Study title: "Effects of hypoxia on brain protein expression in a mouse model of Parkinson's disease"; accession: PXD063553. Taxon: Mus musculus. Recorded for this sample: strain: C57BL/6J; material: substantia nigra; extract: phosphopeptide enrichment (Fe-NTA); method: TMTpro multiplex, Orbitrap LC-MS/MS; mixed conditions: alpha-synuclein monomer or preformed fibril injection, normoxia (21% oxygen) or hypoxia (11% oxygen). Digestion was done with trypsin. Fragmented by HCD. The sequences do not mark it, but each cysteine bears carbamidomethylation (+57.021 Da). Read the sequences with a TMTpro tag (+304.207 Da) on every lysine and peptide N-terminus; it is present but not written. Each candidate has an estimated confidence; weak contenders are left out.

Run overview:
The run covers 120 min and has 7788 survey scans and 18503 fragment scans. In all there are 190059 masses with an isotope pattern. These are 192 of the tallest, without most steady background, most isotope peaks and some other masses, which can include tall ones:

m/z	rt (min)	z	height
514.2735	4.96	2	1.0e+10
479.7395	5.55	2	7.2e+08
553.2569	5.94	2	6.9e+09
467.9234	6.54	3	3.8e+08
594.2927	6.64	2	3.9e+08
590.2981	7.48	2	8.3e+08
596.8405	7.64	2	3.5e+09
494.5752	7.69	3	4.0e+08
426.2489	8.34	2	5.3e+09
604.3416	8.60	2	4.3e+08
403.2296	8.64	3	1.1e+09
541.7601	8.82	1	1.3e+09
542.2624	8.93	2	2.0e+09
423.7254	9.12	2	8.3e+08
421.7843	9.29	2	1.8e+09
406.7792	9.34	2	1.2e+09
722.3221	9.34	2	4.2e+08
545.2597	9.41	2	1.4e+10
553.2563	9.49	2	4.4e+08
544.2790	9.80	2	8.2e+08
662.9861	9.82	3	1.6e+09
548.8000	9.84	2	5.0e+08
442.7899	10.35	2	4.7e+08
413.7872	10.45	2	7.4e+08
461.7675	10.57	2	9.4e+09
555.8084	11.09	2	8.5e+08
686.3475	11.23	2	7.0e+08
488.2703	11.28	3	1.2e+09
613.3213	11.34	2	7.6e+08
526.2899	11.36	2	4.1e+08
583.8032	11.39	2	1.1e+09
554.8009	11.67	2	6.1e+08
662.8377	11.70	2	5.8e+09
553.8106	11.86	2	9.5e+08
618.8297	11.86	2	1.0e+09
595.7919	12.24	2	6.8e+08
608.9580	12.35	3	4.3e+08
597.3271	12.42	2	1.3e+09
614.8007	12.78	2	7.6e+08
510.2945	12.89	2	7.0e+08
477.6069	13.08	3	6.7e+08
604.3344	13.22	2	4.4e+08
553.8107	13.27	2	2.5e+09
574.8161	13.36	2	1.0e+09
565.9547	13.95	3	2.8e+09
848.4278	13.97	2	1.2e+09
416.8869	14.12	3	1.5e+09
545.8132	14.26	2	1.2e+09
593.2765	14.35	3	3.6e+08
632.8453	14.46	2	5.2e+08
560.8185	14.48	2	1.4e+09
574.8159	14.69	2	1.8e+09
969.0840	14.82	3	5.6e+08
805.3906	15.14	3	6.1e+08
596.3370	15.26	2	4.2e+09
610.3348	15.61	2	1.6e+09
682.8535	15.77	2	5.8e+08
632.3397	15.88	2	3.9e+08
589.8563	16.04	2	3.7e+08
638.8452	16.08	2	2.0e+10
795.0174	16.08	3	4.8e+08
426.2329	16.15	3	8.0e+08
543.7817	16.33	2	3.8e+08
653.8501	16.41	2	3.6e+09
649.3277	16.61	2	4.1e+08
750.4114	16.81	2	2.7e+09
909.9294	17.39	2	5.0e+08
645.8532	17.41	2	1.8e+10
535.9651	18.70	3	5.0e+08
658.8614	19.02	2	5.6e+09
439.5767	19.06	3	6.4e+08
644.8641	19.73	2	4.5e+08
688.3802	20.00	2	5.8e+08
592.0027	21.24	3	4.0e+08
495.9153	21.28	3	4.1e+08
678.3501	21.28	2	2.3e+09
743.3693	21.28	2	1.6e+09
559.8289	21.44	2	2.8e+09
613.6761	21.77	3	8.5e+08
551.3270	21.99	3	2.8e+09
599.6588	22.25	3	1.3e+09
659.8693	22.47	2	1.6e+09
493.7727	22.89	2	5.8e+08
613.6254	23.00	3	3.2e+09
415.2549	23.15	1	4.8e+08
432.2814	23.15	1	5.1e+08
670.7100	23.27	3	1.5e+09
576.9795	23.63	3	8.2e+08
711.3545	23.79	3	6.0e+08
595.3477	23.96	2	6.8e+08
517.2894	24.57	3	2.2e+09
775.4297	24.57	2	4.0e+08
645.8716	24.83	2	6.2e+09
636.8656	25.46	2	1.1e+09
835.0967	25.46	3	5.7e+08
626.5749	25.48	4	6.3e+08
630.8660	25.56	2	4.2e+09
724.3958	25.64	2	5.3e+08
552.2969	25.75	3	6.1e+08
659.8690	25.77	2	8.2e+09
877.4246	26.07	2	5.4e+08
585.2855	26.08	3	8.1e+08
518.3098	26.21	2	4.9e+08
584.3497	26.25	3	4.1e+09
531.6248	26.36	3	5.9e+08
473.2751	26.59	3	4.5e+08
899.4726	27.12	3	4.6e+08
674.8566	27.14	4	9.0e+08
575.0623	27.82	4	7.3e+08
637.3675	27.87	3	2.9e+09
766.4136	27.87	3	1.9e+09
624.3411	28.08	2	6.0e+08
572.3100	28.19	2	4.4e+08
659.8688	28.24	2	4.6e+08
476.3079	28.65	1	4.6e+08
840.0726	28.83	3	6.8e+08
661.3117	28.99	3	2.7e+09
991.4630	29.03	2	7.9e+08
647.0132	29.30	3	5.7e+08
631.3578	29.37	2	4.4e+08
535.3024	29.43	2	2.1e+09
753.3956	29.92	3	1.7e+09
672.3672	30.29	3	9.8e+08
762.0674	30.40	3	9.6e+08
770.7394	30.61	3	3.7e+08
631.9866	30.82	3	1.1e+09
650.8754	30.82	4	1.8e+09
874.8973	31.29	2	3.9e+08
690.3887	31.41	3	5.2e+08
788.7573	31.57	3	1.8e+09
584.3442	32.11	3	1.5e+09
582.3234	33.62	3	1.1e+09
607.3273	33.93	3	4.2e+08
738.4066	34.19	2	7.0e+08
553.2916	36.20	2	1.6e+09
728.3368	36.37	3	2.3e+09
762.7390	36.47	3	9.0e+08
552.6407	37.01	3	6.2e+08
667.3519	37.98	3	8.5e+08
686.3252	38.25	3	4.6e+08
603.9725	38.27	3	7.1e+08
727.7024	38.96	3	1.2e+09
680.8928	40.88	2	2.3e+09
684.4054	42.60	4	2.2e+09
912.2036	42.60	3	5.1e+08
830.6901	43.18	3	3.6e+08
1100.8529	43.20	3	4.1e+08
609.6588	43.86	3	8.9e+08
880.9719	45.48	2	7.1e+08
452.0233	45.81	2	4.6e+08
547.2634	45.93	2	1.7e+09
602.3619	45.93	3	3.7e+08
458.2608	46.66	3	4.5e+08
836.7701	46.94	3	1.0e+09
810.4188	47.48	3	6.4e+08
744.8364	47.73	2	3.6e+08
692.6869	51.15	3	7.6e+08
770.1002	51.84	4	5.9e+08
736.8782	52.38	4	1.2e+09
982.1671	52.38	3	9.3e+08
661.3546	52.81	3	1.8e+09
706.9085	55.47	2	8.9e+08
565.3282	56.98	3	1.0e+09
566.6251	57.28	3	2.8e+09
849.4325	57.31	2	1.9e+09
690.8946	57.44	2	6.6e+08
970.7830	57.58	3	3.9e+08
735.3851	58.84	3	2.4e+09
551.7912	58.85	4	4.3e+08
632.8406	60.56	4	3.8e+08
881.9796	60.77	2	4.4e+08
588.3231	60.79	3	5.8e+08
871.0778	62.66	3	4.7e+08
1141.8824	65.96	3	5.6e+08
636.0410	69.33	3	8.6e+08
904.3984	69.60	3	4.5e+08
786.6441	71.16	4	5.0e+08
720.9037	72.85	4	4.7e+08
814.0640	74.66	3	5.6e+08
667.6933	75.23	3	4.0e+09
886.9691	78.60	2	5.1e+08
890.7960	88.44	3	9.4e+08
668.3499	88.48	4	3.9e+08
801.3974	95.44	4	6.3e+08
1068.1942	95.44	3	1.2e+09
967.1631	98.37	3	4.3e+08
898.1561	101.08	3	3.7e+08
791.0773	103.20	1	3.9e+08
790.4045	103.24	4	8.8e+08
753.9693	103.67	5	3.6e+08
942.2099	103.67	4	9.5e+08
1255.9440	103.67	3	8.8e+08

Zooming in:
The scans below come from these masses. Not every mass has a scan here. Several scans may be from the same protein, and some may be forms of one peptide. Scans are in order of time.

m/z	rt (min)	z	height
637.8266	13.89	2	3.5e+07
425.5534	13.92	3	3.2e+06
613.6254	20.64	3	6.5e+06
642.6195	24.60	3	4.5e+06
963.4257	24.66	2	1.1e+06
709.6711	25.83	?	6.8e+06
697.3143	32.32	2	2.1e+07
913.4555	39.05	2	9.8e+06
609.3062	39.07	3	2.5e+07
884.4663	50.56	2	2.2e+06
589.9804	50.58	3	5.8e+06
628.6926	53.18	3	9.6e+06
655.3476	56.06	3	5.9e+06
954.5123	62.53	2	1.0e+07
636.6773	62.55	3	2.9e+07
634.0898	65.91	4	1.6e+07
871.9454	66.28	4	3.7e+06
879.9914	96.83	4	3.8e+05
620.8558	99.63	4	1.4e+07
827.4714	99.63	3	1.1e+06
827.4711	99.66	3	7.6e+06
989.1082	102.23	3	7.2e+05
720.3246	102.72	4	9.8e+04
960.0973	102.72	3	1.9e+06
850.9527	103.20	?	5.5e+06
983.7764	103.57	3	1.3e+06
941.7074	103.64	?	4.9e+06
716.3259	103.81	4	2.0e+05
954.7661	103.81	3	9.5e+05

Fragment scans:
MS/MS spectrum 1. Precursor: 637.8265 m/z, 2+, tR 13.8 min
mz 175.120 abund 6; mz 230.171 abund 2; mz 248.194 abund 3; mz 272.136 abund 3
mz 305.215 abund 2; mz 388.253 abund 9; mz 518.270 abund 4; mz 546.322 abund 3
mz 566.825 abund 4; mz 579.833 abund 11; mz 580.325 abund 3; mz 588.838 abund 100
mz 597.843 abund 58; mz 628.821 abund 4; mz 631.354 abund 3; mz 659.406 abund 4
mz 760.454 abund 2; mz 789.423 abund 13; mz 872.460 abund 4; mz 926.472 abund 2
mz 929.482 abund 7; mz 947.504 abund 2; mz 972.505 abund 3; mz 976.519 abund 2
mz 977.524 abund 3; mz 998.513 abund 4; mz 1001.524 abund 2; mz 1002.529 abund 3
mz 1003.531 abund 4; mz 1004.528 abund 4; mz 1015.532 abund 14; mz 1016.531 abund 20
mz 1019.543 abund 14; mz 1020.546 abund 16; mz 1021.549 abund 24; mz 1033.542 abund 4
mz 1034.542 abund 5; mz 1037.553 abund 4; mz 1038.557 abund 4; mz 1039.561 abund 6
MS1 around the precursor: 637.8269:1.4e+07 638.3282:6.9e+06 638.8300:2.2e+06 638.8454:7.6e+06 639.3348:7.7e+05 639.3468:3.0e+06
Proposed sequence: T(ph)GTLTQNR, probability 98%
From: Sodium/potassium-transporting ATPase subunit alpha-3 (Atp1a3, Q6PIC6) (or a close relative)
Interpreted peaks: {"588.838": "precursor-H3PO4++", "789.423": "y7", "175.120": "y1", "518.270": "y4", "628.821": "precursor-H2O++", "659.406": "b4-H3PO4", "546.322": "b3-H3PO4", "272.136": "y2-NH3", "631.354": "y5", "760.454": "b5-H3PO4", "305.215": "cleaved tag"}

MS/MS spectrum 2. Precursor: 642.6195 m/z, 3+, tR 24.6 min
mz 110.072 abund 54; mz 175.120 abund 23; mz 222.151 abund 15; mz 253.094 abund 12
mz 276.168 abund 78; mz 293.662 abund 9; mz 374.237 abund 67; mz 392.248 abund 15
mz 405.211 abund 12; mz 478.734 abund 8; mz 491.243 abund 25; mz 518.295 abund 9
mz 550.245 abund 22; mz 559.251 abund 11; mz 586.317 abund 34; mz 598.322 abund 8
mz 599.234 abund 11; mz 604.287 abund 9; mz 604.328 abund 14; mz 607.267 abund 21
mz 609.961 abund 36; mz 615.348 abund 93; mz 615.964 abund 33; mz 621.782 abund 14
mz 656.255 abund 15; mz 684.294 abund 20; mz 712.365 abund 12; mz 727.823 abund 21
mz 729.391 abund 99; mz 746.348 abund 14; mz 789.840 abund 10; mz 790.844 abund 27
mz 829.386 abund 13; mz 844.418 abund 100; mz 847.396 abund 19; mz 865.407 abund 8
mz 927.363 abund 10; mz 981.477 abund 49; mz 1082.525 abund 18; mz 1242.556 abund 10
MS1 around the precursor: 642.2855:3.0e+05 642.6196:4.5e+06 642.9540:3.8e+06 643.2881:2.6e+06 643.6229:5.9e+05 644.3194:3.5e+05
Proposed sequence: S(ph)PDCTHDNPLETR, probability 99%
From: Sodium/potassium-transporting ATPase subunit alpha-3 (Atp1a3, Q6PIC6)
Interpreted peaks: {"844.418": "y7", "729.391": "y6", "615.348": "y5", "276.168": "y2", "110.072": "imm. H", "981.477": "y8", "609.961": "precursor-H3PO4+++", "586.317": "b3-H3PO4", "491.243": "y8++", "175.120": "y1", "550.245": "b7-H3PO4++", "607.267": "b8-H3PO4++", "727.823": "y12++", "684.294": "b3", "847.396": "b5-H3PO4", "1082.525": "y9", "656.255": "b8++", "746.348": "b4-H3PO4", "621.782": "y10++", "253.094": "internal-HD", "405.211": "y3", "712.365": "y6-NH3", "599.234": "b7++", "927.363": "b5-H2O", "1242.556": "y10", "518.295": "y4", "598.322": "y5-NH3"}

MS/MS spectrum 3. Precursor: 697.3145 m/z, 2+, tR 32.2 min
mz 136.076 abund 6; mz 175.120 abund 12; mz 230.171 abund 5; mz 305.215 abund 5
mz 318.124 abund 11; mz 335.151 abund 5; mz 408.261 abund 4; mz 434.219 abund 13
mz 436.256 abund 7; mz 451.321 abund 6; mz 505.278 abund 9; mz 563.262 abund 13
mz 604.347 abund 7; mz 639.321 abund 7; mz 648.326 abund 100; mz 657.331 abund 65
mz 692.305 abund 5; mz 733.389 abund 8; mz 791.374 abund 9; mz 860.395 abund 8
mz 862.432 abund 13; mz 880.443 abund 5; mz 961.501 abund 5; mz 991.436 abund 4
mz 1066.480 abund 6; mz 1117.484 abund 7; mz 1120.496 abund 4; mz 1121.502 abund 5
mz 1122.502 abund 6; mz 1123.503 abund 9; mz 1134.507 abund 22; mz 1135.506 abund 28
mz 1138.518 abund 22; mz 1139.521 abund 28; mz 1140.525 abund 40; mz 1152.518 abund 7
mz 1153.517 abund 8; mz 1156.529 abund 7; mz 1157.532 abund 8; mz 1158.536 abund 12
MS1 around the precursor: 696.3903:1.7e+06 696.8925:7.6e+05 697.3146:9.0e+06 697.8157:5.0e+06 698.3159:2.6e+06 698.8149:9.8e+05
Proposed sequence: MS(ph)VEEVCR, probability 99%
From: Sodium/potassium-transporting ATPase subunit alpha-3 (Atp1a3, Q6PIC6)
Interpreted peaks: {"648.326": "precursor-H3PO4++", "563.262": "y4", "862.432": "b5-H3PO4", "434.219": "y3", "175.120": "y1", "318.124": "y2-NH3", "791.374": "y6", "505.278": "b2-H3PO4", "860.395": "y7-H3PO4", "733.389": "b4-H3PO4", "436.256": "b1", "604.347": "b3-H3PO4", "692.305": "y5", "305.215": "cleaved tag", "961.501": "b6-H3PO4", "335.151": "y2", "408.261": "a1"}

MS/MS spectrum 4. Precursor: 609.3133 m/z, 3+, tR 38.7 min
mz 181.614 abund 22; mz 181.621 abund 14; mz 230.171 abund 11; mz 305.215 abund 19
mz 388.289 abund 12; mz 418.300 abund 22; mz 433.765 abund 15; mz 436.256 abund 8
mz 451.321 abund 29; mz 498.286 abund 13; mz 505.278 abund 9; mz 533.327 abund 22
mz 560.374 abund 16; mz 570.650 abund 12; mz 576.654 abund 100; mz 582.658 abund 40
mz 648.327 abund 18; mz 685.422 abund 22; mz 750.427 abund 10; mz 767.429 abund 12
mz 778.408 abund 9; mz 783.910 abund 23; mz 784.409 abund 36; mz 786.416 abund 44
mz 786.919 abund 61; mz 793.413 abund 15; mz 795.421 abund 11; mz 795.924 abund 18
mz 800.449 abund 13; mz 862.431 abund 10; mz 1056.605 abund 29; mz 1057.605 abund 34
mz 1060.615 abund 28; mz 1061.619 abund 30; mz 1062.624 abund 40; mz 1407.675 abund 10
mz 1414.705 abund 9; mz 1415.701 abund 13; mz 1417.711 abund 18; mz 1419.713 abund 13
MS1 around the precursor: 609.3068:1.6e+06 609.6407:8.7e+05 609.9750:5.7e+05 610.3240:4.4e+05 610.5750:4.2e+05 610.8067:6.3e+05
Proposed sequence: MS(ph)VEEVCRK, probability 99%
From: Sodium/potassium-transporting ATPase subunit alpha-3 (Atp1a3, Q6PIC6)
Interpreted peaks: {"576.654": "precursor-H3PO4+++", "451.321": "y1", "305.215": "cleaved tag", "433.765": "y4++", "498.286": "y5++", "750.427": "y3-NH3", "862.431": "b5-H3PO4", "505.278": "b2-H3PO4", "436.256": "b1"}

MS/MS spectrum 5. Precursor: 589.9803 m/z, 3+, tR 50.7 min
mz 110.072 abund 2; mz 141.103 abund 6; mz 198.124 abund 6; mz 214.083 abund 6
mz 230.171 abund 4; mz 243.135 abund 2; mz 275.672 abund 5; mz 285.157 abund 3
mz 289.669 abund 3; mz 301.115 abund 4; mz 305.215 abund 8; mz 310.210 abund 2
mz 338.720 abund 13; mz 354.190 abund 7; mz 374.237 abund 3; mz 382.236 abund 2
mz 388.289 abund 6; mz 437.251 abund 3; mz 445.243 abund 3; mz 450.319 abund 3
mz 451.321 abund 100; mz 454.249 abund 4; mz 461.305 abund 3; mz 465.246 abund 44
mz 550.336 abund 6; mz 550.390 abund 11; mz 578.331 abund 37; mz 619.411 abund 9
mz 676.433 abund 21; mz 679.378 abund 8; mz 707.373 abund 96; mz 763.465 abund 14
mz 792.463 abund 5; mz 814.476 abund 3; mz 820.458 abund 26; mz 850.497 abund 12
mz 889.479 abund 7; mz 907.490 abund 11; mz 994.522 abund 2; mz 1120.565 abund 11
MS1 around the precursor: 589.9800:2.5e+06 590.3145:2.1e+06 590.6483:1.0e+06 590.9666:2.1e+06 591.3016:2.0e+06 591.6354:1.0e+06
Proposed sequence: CIELSSGS(ph)VK, probability 99%
From: Sodium/potassium-transporting ATPase subunit alpha-3 (Atp1a3, Q6PIC6)
Interpreted peaks: {"451.321": "y1", "707.373": "b3", "465.246": "b1", "578.331": "b2", "820.458": "b4", "676.433": "y4-H3PO4", "763.465": "y5-H3PO4", "338.720": "y4-H3PO4++", "850.497": "y6-H3PO4", "1120.565": "b8-H3PO4", "550.390": "y2", "907.490": "b5", "619.411": "y3-H3PO4", "679.378": "a3", "305.215": "cleaved tag", "889.479": "b5-H2O", "550.336": "a2", "792.463": "a4", "437.251": "a1", "382.236": "y5-H3PO4++", "243.135": "internal-IE", "310.210": "y3-H3PO4++", "994.522": "b6"}

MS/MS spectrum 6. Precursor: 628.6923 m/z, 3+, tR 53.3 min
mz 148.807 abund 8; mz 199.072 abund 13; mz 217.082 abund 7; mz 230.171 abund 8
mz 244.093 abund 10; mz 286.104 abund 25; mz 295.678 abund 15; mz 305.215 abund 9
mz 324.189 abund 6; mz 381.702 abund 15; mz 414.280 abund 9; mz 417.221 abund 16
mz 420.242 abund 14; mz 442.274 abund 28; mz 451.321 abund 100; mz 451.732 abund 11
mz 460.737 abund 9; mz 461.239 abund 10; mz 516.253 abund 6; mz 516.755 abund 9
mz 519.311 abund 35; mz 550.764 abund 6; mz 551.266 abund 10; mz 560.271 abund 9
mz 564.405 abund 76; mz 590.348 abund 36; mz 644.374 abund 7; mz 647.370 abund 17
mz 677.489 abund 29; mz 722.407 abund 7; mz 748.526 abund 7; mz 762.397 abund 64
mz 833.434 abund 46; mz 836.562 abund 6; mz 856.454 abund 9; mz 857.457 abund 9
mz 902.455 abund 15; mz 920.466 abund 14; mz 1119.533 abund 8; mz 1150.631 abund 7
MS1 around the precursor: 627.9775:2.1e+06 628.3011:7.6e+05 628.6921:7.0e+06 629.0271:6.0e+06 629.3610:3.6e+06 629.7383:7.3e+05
Proposed sequence: DVAGDASESALLK, probability 99%
From: Sodium/potassium-transporting ATPase subunit alpha-3 (Atp1a3, Q6PIC6)
Interpreted peaks: {"451.321": "y1", "564.405": "y2", "762.397": "b5", "833.434": "b6", "590.348": "b3", "519.311": "b2", "677.489": "y3", "647.370": "b4", "902.455": "b7-H2O", "420.242": "b1", "920.466": "b7", "199.072": "internal-SE-H2O", "244.093": "internal-AGD", "305.215": "cleaved tag", "748.526": "y4", "217.082": "internal-SE"}

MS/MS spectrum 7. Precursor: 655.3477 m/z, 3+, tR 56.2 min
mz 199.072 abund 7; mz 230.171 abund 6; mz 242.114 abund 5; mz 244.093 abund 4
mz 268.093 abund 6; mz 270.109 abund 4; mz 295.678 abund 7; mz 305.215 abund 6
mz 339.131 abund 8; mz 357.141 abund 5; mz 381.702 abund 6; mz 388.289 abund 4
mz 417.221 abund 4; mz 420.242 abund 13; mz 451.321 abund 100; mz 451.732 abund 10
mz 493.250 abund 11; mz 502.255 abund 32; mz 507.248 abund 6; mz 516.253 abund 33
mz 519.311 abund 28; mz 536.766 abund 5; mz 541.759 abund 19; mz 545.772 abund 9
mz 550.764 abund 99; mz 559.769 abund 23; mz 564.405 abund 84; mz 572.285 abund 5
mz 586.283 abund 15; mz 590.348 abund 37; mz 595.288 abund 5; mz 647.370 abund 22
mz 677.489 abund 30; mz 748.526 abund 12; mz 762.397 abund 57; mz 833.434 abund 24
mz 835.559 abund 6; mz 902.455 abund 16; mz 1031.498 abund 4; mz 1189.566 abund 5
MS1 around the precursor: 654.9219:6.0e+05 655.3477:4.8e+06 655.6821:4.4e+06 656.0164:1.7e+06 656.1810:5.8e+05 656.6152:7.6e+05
Relative to scan 6, this peptide measures about 79.97 Da heavier. The peaks in common include scan 6's b3, b4, b5, b6, y1, y2, y3 and y4.
Proposed sequence: DVAGDAS(ph)ESALLK, probability 99%
From: Sodium/potassium-transporting ATPase subunit alpha-3 (Atp1a3, Q6PIC6)
Interpreted peaks: {"451.321": "y1", "564.405": "y2", "762.397": "b5", "590.348": "b3", "677.489": "y3", "519.311": "b2", "833.434": "b6", "647.370": "b4", "902.455": "b7-H3PO4", "420.242": "b1", "748.526": "y4", "305.215": "cleaved tag", "835.559": "y5", "1189.566": "b10-H3PO4", "1031.498": "b8-H3PO4", "244.093": "internal-AGD"}

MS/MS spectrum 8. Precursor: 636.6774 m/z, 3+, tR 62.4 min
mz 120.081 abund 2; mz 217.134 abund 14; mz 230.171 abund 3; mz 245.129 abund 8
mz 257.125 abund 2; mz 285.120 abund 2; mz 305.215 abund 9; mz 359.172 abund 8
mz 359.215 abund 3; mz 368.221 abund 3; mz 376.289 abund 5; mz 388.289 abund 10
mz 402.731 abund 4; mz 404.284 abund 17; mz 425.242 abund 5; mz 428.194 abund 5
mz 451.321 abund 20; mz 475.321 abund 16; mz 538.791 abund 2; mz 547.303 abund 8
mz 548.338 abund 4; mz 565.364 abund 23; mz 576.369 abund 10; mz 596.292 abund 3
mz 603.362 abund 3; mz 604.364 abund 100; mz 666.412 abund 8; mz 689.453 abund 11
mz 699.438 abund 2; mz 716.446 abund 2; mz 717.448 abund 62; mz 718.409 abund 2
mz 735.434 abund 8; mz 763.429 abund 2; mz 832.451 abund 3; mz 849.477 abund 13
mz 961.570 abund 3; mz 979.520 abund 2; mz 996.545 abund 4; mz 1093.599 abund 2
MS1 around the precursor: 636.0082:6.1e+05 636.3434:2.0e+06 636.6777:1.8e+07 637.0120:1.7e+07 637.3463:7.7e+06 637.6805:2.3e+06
Proposed sequence: VAEIPFNS(ph)TNK, probability 98%
From: Sodium/potassium-transporting ATPase subunit alpha-3 (Atp1a3, Q6PIC6) (or a close relative)
Interpreted peaks: {"604.364": "b3", "717.448": "b4", "565.364": "y2", "451.321": "y1", "404.284": "b1", "475.321": "b2", "217.134": "internal-PF-CO", "849.477": "y5-H3PO4", "689.453": "a4", "576.369": "a3", "305.215": "cleaved tag", "666.412": "y3", "735.434": "y4-H3PO4", "547.303": "y7-H3PO4++", "359.172": "internal-PFN", "245.129": "internal-PF", "425.242": "y5-H3PO4++", "376.289": "a1", "996.545": "y6-H3PO4", "548.338": "y2-NH3", "961.570": "b6", "596.292": "y7++", "368.221": "y4-H3PO4++", "1093.599": "y7-H3PO4", "699.438": "b4-H2O", "120.081": "imm. F"}

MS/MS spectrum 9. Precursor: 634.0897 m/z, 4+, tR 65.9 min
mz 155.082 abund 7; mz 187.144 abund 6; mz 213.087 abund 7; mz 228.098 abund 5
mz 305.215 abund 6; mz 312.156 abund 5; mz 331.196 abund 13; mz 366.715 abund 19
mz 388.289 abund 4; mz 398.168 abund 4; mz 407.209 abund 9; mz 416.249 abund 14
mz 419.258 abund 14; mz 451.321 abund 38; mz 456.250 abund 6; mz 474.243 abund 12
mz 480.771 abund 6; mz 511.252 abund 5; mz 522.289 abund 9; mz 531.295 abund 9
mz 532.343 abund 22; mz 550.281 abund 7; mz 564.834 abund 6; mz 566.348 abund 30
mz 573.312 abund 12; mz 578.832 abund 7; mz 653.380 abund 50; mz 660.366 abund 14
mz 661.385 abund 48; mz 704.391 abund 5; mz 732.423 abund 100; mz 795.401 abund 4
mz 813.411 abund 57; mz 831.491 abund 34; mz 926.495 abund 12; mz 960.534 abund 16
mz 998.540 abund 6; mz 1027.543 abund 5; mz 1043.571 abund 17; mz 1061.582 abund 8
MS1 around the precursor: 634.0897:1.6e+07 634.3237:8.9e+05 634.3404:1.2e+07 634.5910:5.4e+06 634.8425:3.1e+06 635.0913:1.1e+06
Proposed sequence: NLEAVETLGSTSTICSDK, probability 99%
From: Sodium/potassium-transporting ATPase subunit alpha-3 (Atp1a3, Q6PIC6) (or a close relative)
Interpreted peaks: {"732.423": "b4", "813.411": "y4", "653.380": "y3", "661.385": "b3", "451.321": "y1", "831.491": "b5", "566.348": "y2", "532.343": "b2", "1043.571": "b7-H2O", "960.534": "b6", "419.258": "b1", "926.495": "y5", "407.209": "y4++", "1061.582": "b7", "305.215": "cleaved tag", "1027.543": "y6", "795.401": "y4-H2O"}

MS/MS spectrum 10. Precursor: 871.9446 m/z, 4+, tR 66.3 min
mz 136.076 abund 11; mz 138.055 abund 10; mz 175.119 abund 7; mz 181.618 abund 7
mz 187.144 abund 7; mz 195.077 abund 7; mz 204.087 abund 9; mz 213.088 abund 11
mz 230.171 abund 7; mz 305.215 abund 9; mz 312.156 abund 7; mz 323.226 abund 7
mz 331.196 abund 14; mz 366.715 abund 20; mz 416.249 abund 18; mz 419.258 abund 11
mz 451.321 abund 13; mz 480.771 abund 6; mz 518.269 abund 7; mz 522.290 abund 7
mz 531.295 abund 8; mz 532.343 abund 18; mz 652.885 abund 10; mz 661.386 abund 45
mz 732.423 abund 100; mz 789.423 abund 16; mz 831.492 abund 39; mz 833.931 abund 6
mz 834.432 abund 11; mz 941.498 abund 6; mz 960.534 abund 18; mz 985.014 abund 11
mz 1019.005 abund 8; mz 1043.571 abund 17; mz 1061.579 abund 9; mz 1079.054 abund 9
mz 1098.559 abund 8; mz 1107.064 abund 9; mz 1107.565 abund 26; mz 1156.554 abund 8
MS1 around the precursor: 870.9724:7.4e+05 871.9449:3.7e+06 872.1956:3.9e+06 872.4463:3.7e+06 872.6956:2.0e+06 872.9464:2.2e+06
Relative to scan 1, the neutral mass is about 2210.11 Da heavier. Shared peaks include that scan's y1, y4 and y7.
Proposed sequence: NLEAVETLGSTSTICSDKT(ph)GTLTQNR, probability 75%; NLEAVETLGSTSTICS(ph)DKTGTLTQNR, probability 15%
The doubt is over which residue is modified.
From: Sodium/potassium-transporting ATPase subunit alpha-3 (Atp1a3, Q6PIC6) (or a close relative)
Interpreted peaks (first sequence): {"732.423": "b4", "661.386": "b3", "831.492": "b5", "532.343": "b2", "960.534": "b6", "1043.571": "b7-H2O", "789.423": "y7", "419.258": "b1", "834.432": "y12-H3PO4++ isotope", "652.885": "y9-H3PO4++", "1061.579": "b7", "305.215": "cleaved tag", "1107.064": "y18-H3PO4++", "518.269": "y4", "175.119": "y1", "833.931": "y12-H3PO4++"}

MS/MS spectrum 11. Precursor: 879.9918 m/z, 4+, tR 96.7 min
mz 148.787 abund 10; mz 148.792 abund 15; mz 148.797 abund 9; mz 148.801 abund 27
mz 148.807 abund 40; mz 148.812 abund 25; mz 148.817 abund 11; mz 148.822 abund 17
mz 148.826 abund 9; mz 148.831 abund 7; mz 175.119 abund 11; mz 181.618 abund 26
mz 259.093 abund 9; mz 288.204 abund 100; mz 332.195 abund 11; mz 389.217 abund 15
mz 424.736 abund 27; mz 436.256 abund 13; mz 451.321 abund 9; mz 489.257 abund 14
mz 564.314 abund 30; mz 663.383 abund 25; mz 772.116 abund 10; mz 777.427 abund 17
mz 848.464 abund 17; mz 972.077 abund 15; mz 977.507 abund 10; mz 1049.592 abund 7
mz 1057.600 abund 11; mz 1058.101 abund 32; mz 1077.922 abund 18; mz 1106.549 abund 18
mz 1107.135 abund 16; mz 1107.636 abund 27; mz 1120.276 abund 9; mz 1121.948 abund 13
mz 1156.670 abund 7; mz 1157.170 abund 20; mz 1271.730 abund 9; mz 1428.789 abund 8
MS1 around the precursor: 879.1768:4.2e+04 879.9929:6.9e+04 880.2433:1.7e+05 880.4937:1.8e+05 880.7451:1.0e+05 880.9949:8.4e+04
Proposed sequence: MQVNAEEVVVGDLVEIKGGDRVPADLR, probability 90%
From: Sodium/potassium-transporting ATPase subunit alpha-3 (Atp1a3, Q6PIC6)
Interpreted peaks: {"288.204": "y2", "564.314": "b2", "1107.636": "y18++ isotope", "663.383": "b3", "1106.549": "b7", "777.427": "b4", "848.464": "b5", "1107.135": "y18++", "436.256": "b1", "1057.600": "y17++", "175.119": "y1", "977.507": "b6", "1156.670": "y19++"}

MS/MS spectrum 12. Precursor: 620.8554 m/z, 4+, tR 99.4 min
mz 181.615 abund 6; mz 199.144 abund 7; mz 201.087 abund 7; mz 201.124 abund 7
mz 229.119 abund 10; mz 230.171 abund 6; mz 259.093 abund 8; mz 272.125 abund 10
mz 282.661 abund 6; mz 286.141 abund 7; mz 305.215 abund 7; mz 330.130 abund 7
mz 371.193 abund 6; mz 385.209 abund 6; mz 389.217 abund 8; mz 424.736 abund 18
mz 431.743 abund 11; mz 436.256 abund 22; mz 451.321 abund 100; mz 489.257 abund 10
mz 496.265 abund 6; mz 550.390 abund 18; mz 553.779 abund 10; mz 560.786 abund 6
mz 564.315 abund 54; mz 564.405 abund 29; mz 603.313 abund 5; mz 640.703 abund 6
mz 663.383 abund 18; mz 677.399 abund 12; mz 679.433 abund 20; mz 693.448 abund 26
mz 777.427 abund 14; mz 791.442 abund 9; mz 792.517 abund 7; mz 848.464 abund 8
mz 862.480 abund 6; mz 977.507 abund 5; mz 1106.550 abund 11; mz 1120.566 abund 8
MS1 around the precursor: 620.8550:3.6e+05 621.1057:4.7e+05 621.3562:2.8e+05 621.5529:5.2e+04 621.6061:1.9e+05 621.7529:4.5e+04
Compared with scan 11, this peptide measures about 1036.55 Da lighter. Recurring here: that scan's b1, b2, b3, b4, b5, b6 and b7.
Proposed sequence: MQVNAEEVVVGDLVEIK, probability 99%
From: Sodium/potassium-transporting ATPase subunit alpha-3 (Atp1a3, Q6PIC6)
Interpreted peaks: {"451.321": "y1", "564.315": "b2", "564.405": "y2", "693.448": "y3", "436.256": "b1", "663.383": "b3", "777.427": "b4", "1106.550": "b7", "229.119": "internal-EV", "272.125": "internal-VGD", "848.464": "b5", "259.093": "internal-EE", "201.124": "internal-EV-CO", "792.517": "y4", "305.215": "cleaved tag", "201.087": "internal-AE", "286.141": "internal-GDL", "330.130": "internal-AEE", "199.144": "internal-VV", "385.209": "internal-VGDL", "371.193": "internal-VVGD", "977.507": "b6"}

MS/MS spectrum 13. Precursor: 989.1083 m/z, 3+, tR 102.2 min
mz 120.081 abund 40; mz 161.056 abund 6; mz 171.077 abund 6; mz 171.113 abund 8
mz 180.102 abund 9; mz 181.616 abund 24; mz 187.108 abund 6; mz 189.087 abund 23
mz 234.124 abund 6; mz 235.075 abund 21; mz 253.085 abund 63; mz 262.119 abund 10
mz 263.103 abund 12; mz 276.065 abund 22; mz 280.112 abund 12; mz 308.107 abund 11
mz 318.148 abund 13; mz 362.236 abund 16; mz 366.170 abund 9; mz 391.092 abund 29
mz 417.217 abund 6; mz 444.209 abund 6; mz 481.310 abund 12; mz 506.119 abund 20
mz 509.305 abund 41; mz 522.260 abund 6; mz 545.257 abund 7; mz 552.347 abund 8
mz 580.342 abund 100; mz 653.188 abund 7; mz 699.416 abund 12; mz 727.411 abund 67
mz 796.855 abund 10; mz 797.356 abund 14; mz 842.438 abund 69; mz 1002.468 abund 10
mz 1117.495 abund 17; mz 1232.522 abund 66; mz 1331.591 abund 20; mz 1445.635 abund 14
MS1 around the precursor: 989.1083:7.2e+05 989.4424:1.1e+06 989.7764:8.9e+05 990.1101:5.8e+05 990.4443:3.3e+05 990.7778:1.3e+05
Proposed sequence: GFAFDCDDVNFTTDNLCFVGLM(ox)S, probability 99%
From: Sodium/potassium-transporting ATPase subunit alpha-3 (Atp1a3, Q6PIC6)
Interpreted peaks: {"580.342": "b3", "842.438": "b5", "727.411": "b4", "1232.522": "b8", "253.085": "y2", "509.305": "b2", "120.081": "imm. F", "391.092": "internal-DCD", "189.087": "y2-CH4SO", "276.065": "internal-DC", "235.075": "y2-H2O", "506.119": "internal-DCDD", "1331.591": "b9", "1117.495": "b7", "362.236": "b1", "1445.635": "b10", "318.148": "internal-GLM(ox)", "280.112": "internal-CF-CO", "481.310": "a2", "699.416": "a4", "263.103": "internal-FD", "308.107": "internal-CF", "1002.468": "b6", "262.119": "internal-NF", "366.170": "y3", "552.347": "a3", "171.113": "internal-GL", "522.260": "y5", "444.209": "internal-TDNL", "417.217": "internal-VGLM(ox)", "234.124": "internal-NF-CO"}

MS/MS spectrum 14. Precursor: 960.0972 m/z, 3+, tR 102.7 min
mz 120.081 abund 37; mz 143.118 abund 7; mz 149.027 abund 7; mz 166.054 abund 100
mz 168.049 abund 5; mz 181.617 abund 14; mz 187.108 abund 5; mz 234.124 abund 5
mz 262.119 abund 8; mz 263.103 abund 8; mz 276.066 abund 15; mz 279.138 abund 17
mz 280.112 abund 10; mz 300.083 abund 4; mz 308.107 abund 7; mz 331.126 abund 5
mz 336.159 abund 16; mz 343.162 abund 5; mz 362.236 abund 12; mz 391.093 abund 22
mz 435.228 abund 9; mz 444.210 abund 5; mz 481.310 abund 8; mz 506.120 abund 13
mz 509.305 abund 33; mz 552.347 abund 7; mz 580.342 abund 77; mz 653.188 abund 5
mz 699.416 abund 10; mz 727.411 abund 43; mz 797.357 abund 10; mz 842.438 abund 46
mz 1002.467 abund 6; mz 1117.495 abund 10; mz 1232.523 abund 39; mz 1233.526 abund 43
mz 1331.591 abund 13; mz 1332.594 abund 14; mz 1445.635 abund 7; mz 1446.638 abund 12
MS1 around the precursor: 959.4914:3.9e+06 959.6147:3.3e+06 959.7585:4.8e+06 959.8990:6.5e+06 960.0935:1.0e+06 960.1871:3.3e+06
Relative to scan 13, the neutral mass is about 87.03 Da lighter. Recurring here: scan 13's b3, b4, b5, b6, b7, b8, b9 and b10. Moved by the same mass: that scan's y2 to 166.054 (y1 here), y3 to 279.138 (y2 here), y5 to 435.228 (y4 here).
Proposed sequence: GFAFDCDDVNFTTDNLCFVGLM(ox), probability 99%
From: Sodium/potassium-transporting ATPase subunit alpha-3 (Atp1a3, Q6PIC6)
Interpreted peaks: {"166.054": "y1", "580.342": "b3", "842.438": "b5", "727.411": "b4", "1233.526": "b8 isotope", "1232.523": "b8", "120.081": "imm. F", "509.305": "b2", "391.093": "internal-DCD", "279.138": "y2", "336.159": "y3", "276.066": "internal-DC", "1332.594": "b9 isotope", "506.120": "internal-DCDD", "1331.591": "b9", "1446.638": "b10 isotope", "362.236": "b1", "280.112": "internal-CF-CO", "699.416": "a4", "1117.495": "b7", "435.228": "y4", "263.103": "internal-FD", "481.310": "a2", "262.119": "internal-NF", "1445.635": "b10", "308.107": "internal-CF", "552.347": "a3", "1002.467": "b6", "343.162": "internal-DNL", "444.210": "internal-TDNL", "331.126": "internal-TDN", "234.124": "internal-NF-CO"}

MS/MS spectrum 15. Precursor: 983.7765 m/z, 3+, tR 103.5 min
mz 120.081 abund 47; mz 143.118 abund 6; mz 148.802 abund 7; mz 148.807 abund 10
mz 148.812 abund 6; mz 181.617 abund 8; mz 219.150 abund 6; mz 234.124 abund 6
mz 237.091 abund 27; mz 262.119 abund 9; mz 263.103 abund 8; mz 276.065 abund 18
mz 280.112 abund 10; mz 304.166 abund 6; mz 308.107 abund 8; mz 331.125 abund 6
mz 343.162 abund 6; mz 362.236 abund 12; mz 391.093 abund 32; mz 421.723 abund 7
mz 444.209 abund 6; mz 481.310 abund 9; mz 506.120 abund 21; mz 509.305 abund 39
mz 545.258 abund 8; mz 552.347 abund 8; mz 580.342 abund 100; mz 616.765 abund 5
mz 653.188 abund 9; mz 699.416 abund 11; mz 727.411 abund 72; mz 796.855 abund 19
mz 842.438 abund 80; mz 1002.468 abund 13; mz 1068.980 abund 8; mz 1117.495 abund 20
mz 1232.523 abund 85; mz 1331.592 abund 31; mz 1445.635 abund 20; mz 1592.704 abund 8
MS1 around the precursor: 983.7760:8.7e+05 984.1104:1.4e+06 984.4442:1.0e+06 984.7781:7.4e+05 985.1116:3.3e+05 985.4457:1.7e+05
Against scan 13, this peptide measures about 16.00 Da lighter. The peaks in common include that scan's b3, b4, b5, b6, b7, b8, b9 and b10. Shifted by that mass: that scan's y2 to 237.091.
Proposed sequence: GFAFDCDDVNFTTDNLCFVGLMS, probability 99%
From: Sodium/potassium-transporting ATPase subunit alpha-3 (Atp1a3, Q6PIC6)
Interpreted peaks: {"580.342": "b3", "1232.523": "b8", "842.438": "b5", "727.411": "b4", "120.081": "imm. F", "509.305": "b2", "391.093": "internal-DCD", "1331.592": "b9", "237.091": "y2", "506.120": "internal-DCDD", "1117.495": "b7", "1445.635": "b10", "276.065": "internal-DC", "1002.468": "b6", "362.236": "b1", "699.416": "a4", "280.112": "internal-CF-CO", "262.119": "internal-NF", "481.310": "a2", "308.107": "internal-CF", "552.347": "a3", "1592.704": "b11", "263.103": "internal-FD", "304.166": "internal-FVG", "343.162": "internal-DNL", "331.125": "internal-TDN", "444.209": "internal-TDNL", "234.124": "internal-NF-CO"}

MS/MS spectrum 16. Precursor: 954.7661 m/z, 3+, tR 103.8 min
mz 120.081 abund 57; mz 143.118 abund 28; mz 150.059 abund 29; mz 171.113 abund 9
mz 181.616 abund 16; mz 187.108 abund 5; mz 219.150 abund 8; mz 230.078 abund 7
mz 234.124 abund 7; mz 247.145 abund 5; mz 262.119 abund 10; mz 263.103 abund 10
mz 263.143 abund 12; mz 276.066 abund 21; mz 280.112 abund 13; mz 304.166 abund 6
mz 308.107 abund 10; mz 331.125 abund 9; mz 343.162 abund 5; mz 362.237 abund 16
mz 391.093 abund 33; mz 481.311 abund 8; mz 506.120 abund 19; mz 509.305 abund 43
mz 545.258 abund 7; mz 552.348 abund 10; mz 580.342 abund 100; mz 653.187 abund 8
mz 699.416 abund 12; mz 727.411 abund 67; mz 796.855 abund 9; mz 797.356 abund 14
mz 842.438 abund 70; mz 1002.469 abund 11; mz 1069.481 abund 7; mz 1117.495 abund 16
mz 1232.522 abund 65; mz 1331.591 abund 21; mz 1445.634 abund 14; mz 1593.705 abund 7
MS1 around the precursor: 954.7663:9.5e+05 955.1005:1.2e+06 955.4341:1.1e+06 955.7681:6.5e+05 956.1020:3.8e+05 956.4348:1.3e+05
Compared with scan 14, this peptide measures about 15.99 Da lighter. Recurring here: that scan's b3, b4, b5, b6, b7, b8, b9 and b10. Moved by the same mass: that scan's y1 to 150.059, y2 to 263.143.
Proposed sequence: GFAFDCDDVNFTTDNLCFVGLM, probability 99%
From: Sodium/potassium-transporting ATPase subunit alpha-3 (Atp1a3, Q6PIC6)
Interpreted peaks: {"580.342": "b3", "842.438": "b5", "727.411": "b4", "1232.522": "b8", "120.081": "imm. F", "509.305": "b2", "391.093": "internal-DCD", "150.059": "y1", "143.118": "internal-GL-CO", "276.066": "internal-DC", "1331.591": "b9", "506.120": "internal-DCDD", "1117.495": "b7", "362.237": "b1", "1445.634": "b10", "280.112": "internal-CF-CO", "263.143": "y2", "699.416": "a4", "1002.469": "b6", "263.103": "internal-FD", "552.348": "a3", "262.119": "internal-NF", "308.107": "internal-CF", "331.125": "internal-TDN", "171.113": "internal-GL", "481.311": "a2", "219.150": "internal-FV-CO", "234.124": "internal-NF-CO", "230.078": "internal-DN", "304.166": "internal-FVG", "247.145": "internal-FV", "343.162": "internal-DNL"}

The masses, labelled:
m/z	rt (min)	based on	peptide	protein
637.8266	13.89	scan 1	T(ph)GTLTQNR	Atp1a3 (or a close relative)
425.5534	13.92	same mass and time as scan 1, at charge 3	T(ph)GTLTQNR	Atp1a3 (or a close relative)
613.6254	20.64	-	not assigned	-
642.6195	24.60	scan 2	S(ph)PDCTHDNPLETR	Atp1a3
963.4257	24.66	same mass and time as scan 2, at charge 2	S(ph)PDCTHDNPLETR	Atp1a3
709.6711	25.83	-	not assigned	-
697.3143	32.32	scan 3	MS(ph)VEEVCR	Atp1a3
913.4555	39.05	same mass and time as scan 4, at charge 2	MS(ph)VEEVCRK	Atp1a3
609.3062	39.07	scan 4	MS(ph)VEEVCRK	Atp1a3
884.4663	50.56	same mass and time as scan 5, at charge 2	CIELSSGS(ph)VK	Atp1a3
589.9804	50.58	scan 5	CIELSSGS(ph)VK	Atp1a3
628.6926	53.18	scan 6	DVAGDASESALLK	Atp1a3
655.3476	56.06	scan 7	DVAGDAS(ph)ESALLK	Atp1a3
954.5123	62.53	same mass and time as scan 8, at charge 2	VAEIPFNS(ph)TNK	Atp1a3 (or a close relative)
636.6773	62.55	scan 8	VAEIPFNS(ph)TNK	Atp1a3 (or a close relative)
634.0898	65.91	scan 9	NLEAVETLGSTSTICSDK	Atp1a3 (or a close relative)
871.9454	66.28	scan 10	NLEAVETLGSTSTICSDKT(ph)GTLTQNR (site uncertain)	Atp1a3 (or a close relative)
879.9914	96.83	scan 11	MQVNAEEVVVGDLVEIKGGDRVPADLR	Atp1a3
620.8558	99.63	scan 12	MQVNAEEVVVGDLVEIK	Atp1a3
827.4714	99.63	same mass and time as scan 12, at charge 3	MQVNAEEVVVGDLVEIK	Atp1a3
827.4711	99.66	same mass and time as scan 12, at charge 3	MQVNAEEVVVGDLVEIK	Atp1a3
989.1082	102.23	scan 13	GFAFDCDDVNFTTDNLCFVGLM(ox)S	Atp1a3
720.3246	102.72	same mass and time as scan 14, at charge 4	GFAFDCDDVNFTTDNLCFVGLM(ox)	Atp1a3
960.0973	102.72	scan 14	GFAFDCDDVNFTTDNLCFVGLM(ox)	Atp1a3
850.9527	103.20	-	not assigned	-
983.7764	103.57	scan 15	GFAFDCDDVNFTTDNLCFVGLMS	Atp1a3
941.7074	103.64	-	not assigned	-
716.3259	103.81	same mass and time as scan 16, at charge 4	GFAFDCDDVNFTTDNLCFVGLM	Atp1a3
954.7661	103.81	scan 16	GFAFDCDDVNFTTDNLCFVGLM	Atp1a3

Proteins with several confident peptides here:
- Scans 1, 2, 3, 4, 5, 6, 7, 8, 9, 10, 11, 12, 13, 14, 15 and 16: 13 peptides of Sodium/potassium-transporting ATPase subunit alpha-3 (Atp1a3, Q6PIC6). These scans cover residues 36-44, 168-194, 218-230, 350-375, 436-458, 467-477 and 558-580 of its 1013 residues. 4 of the peptides could also come from a close relative.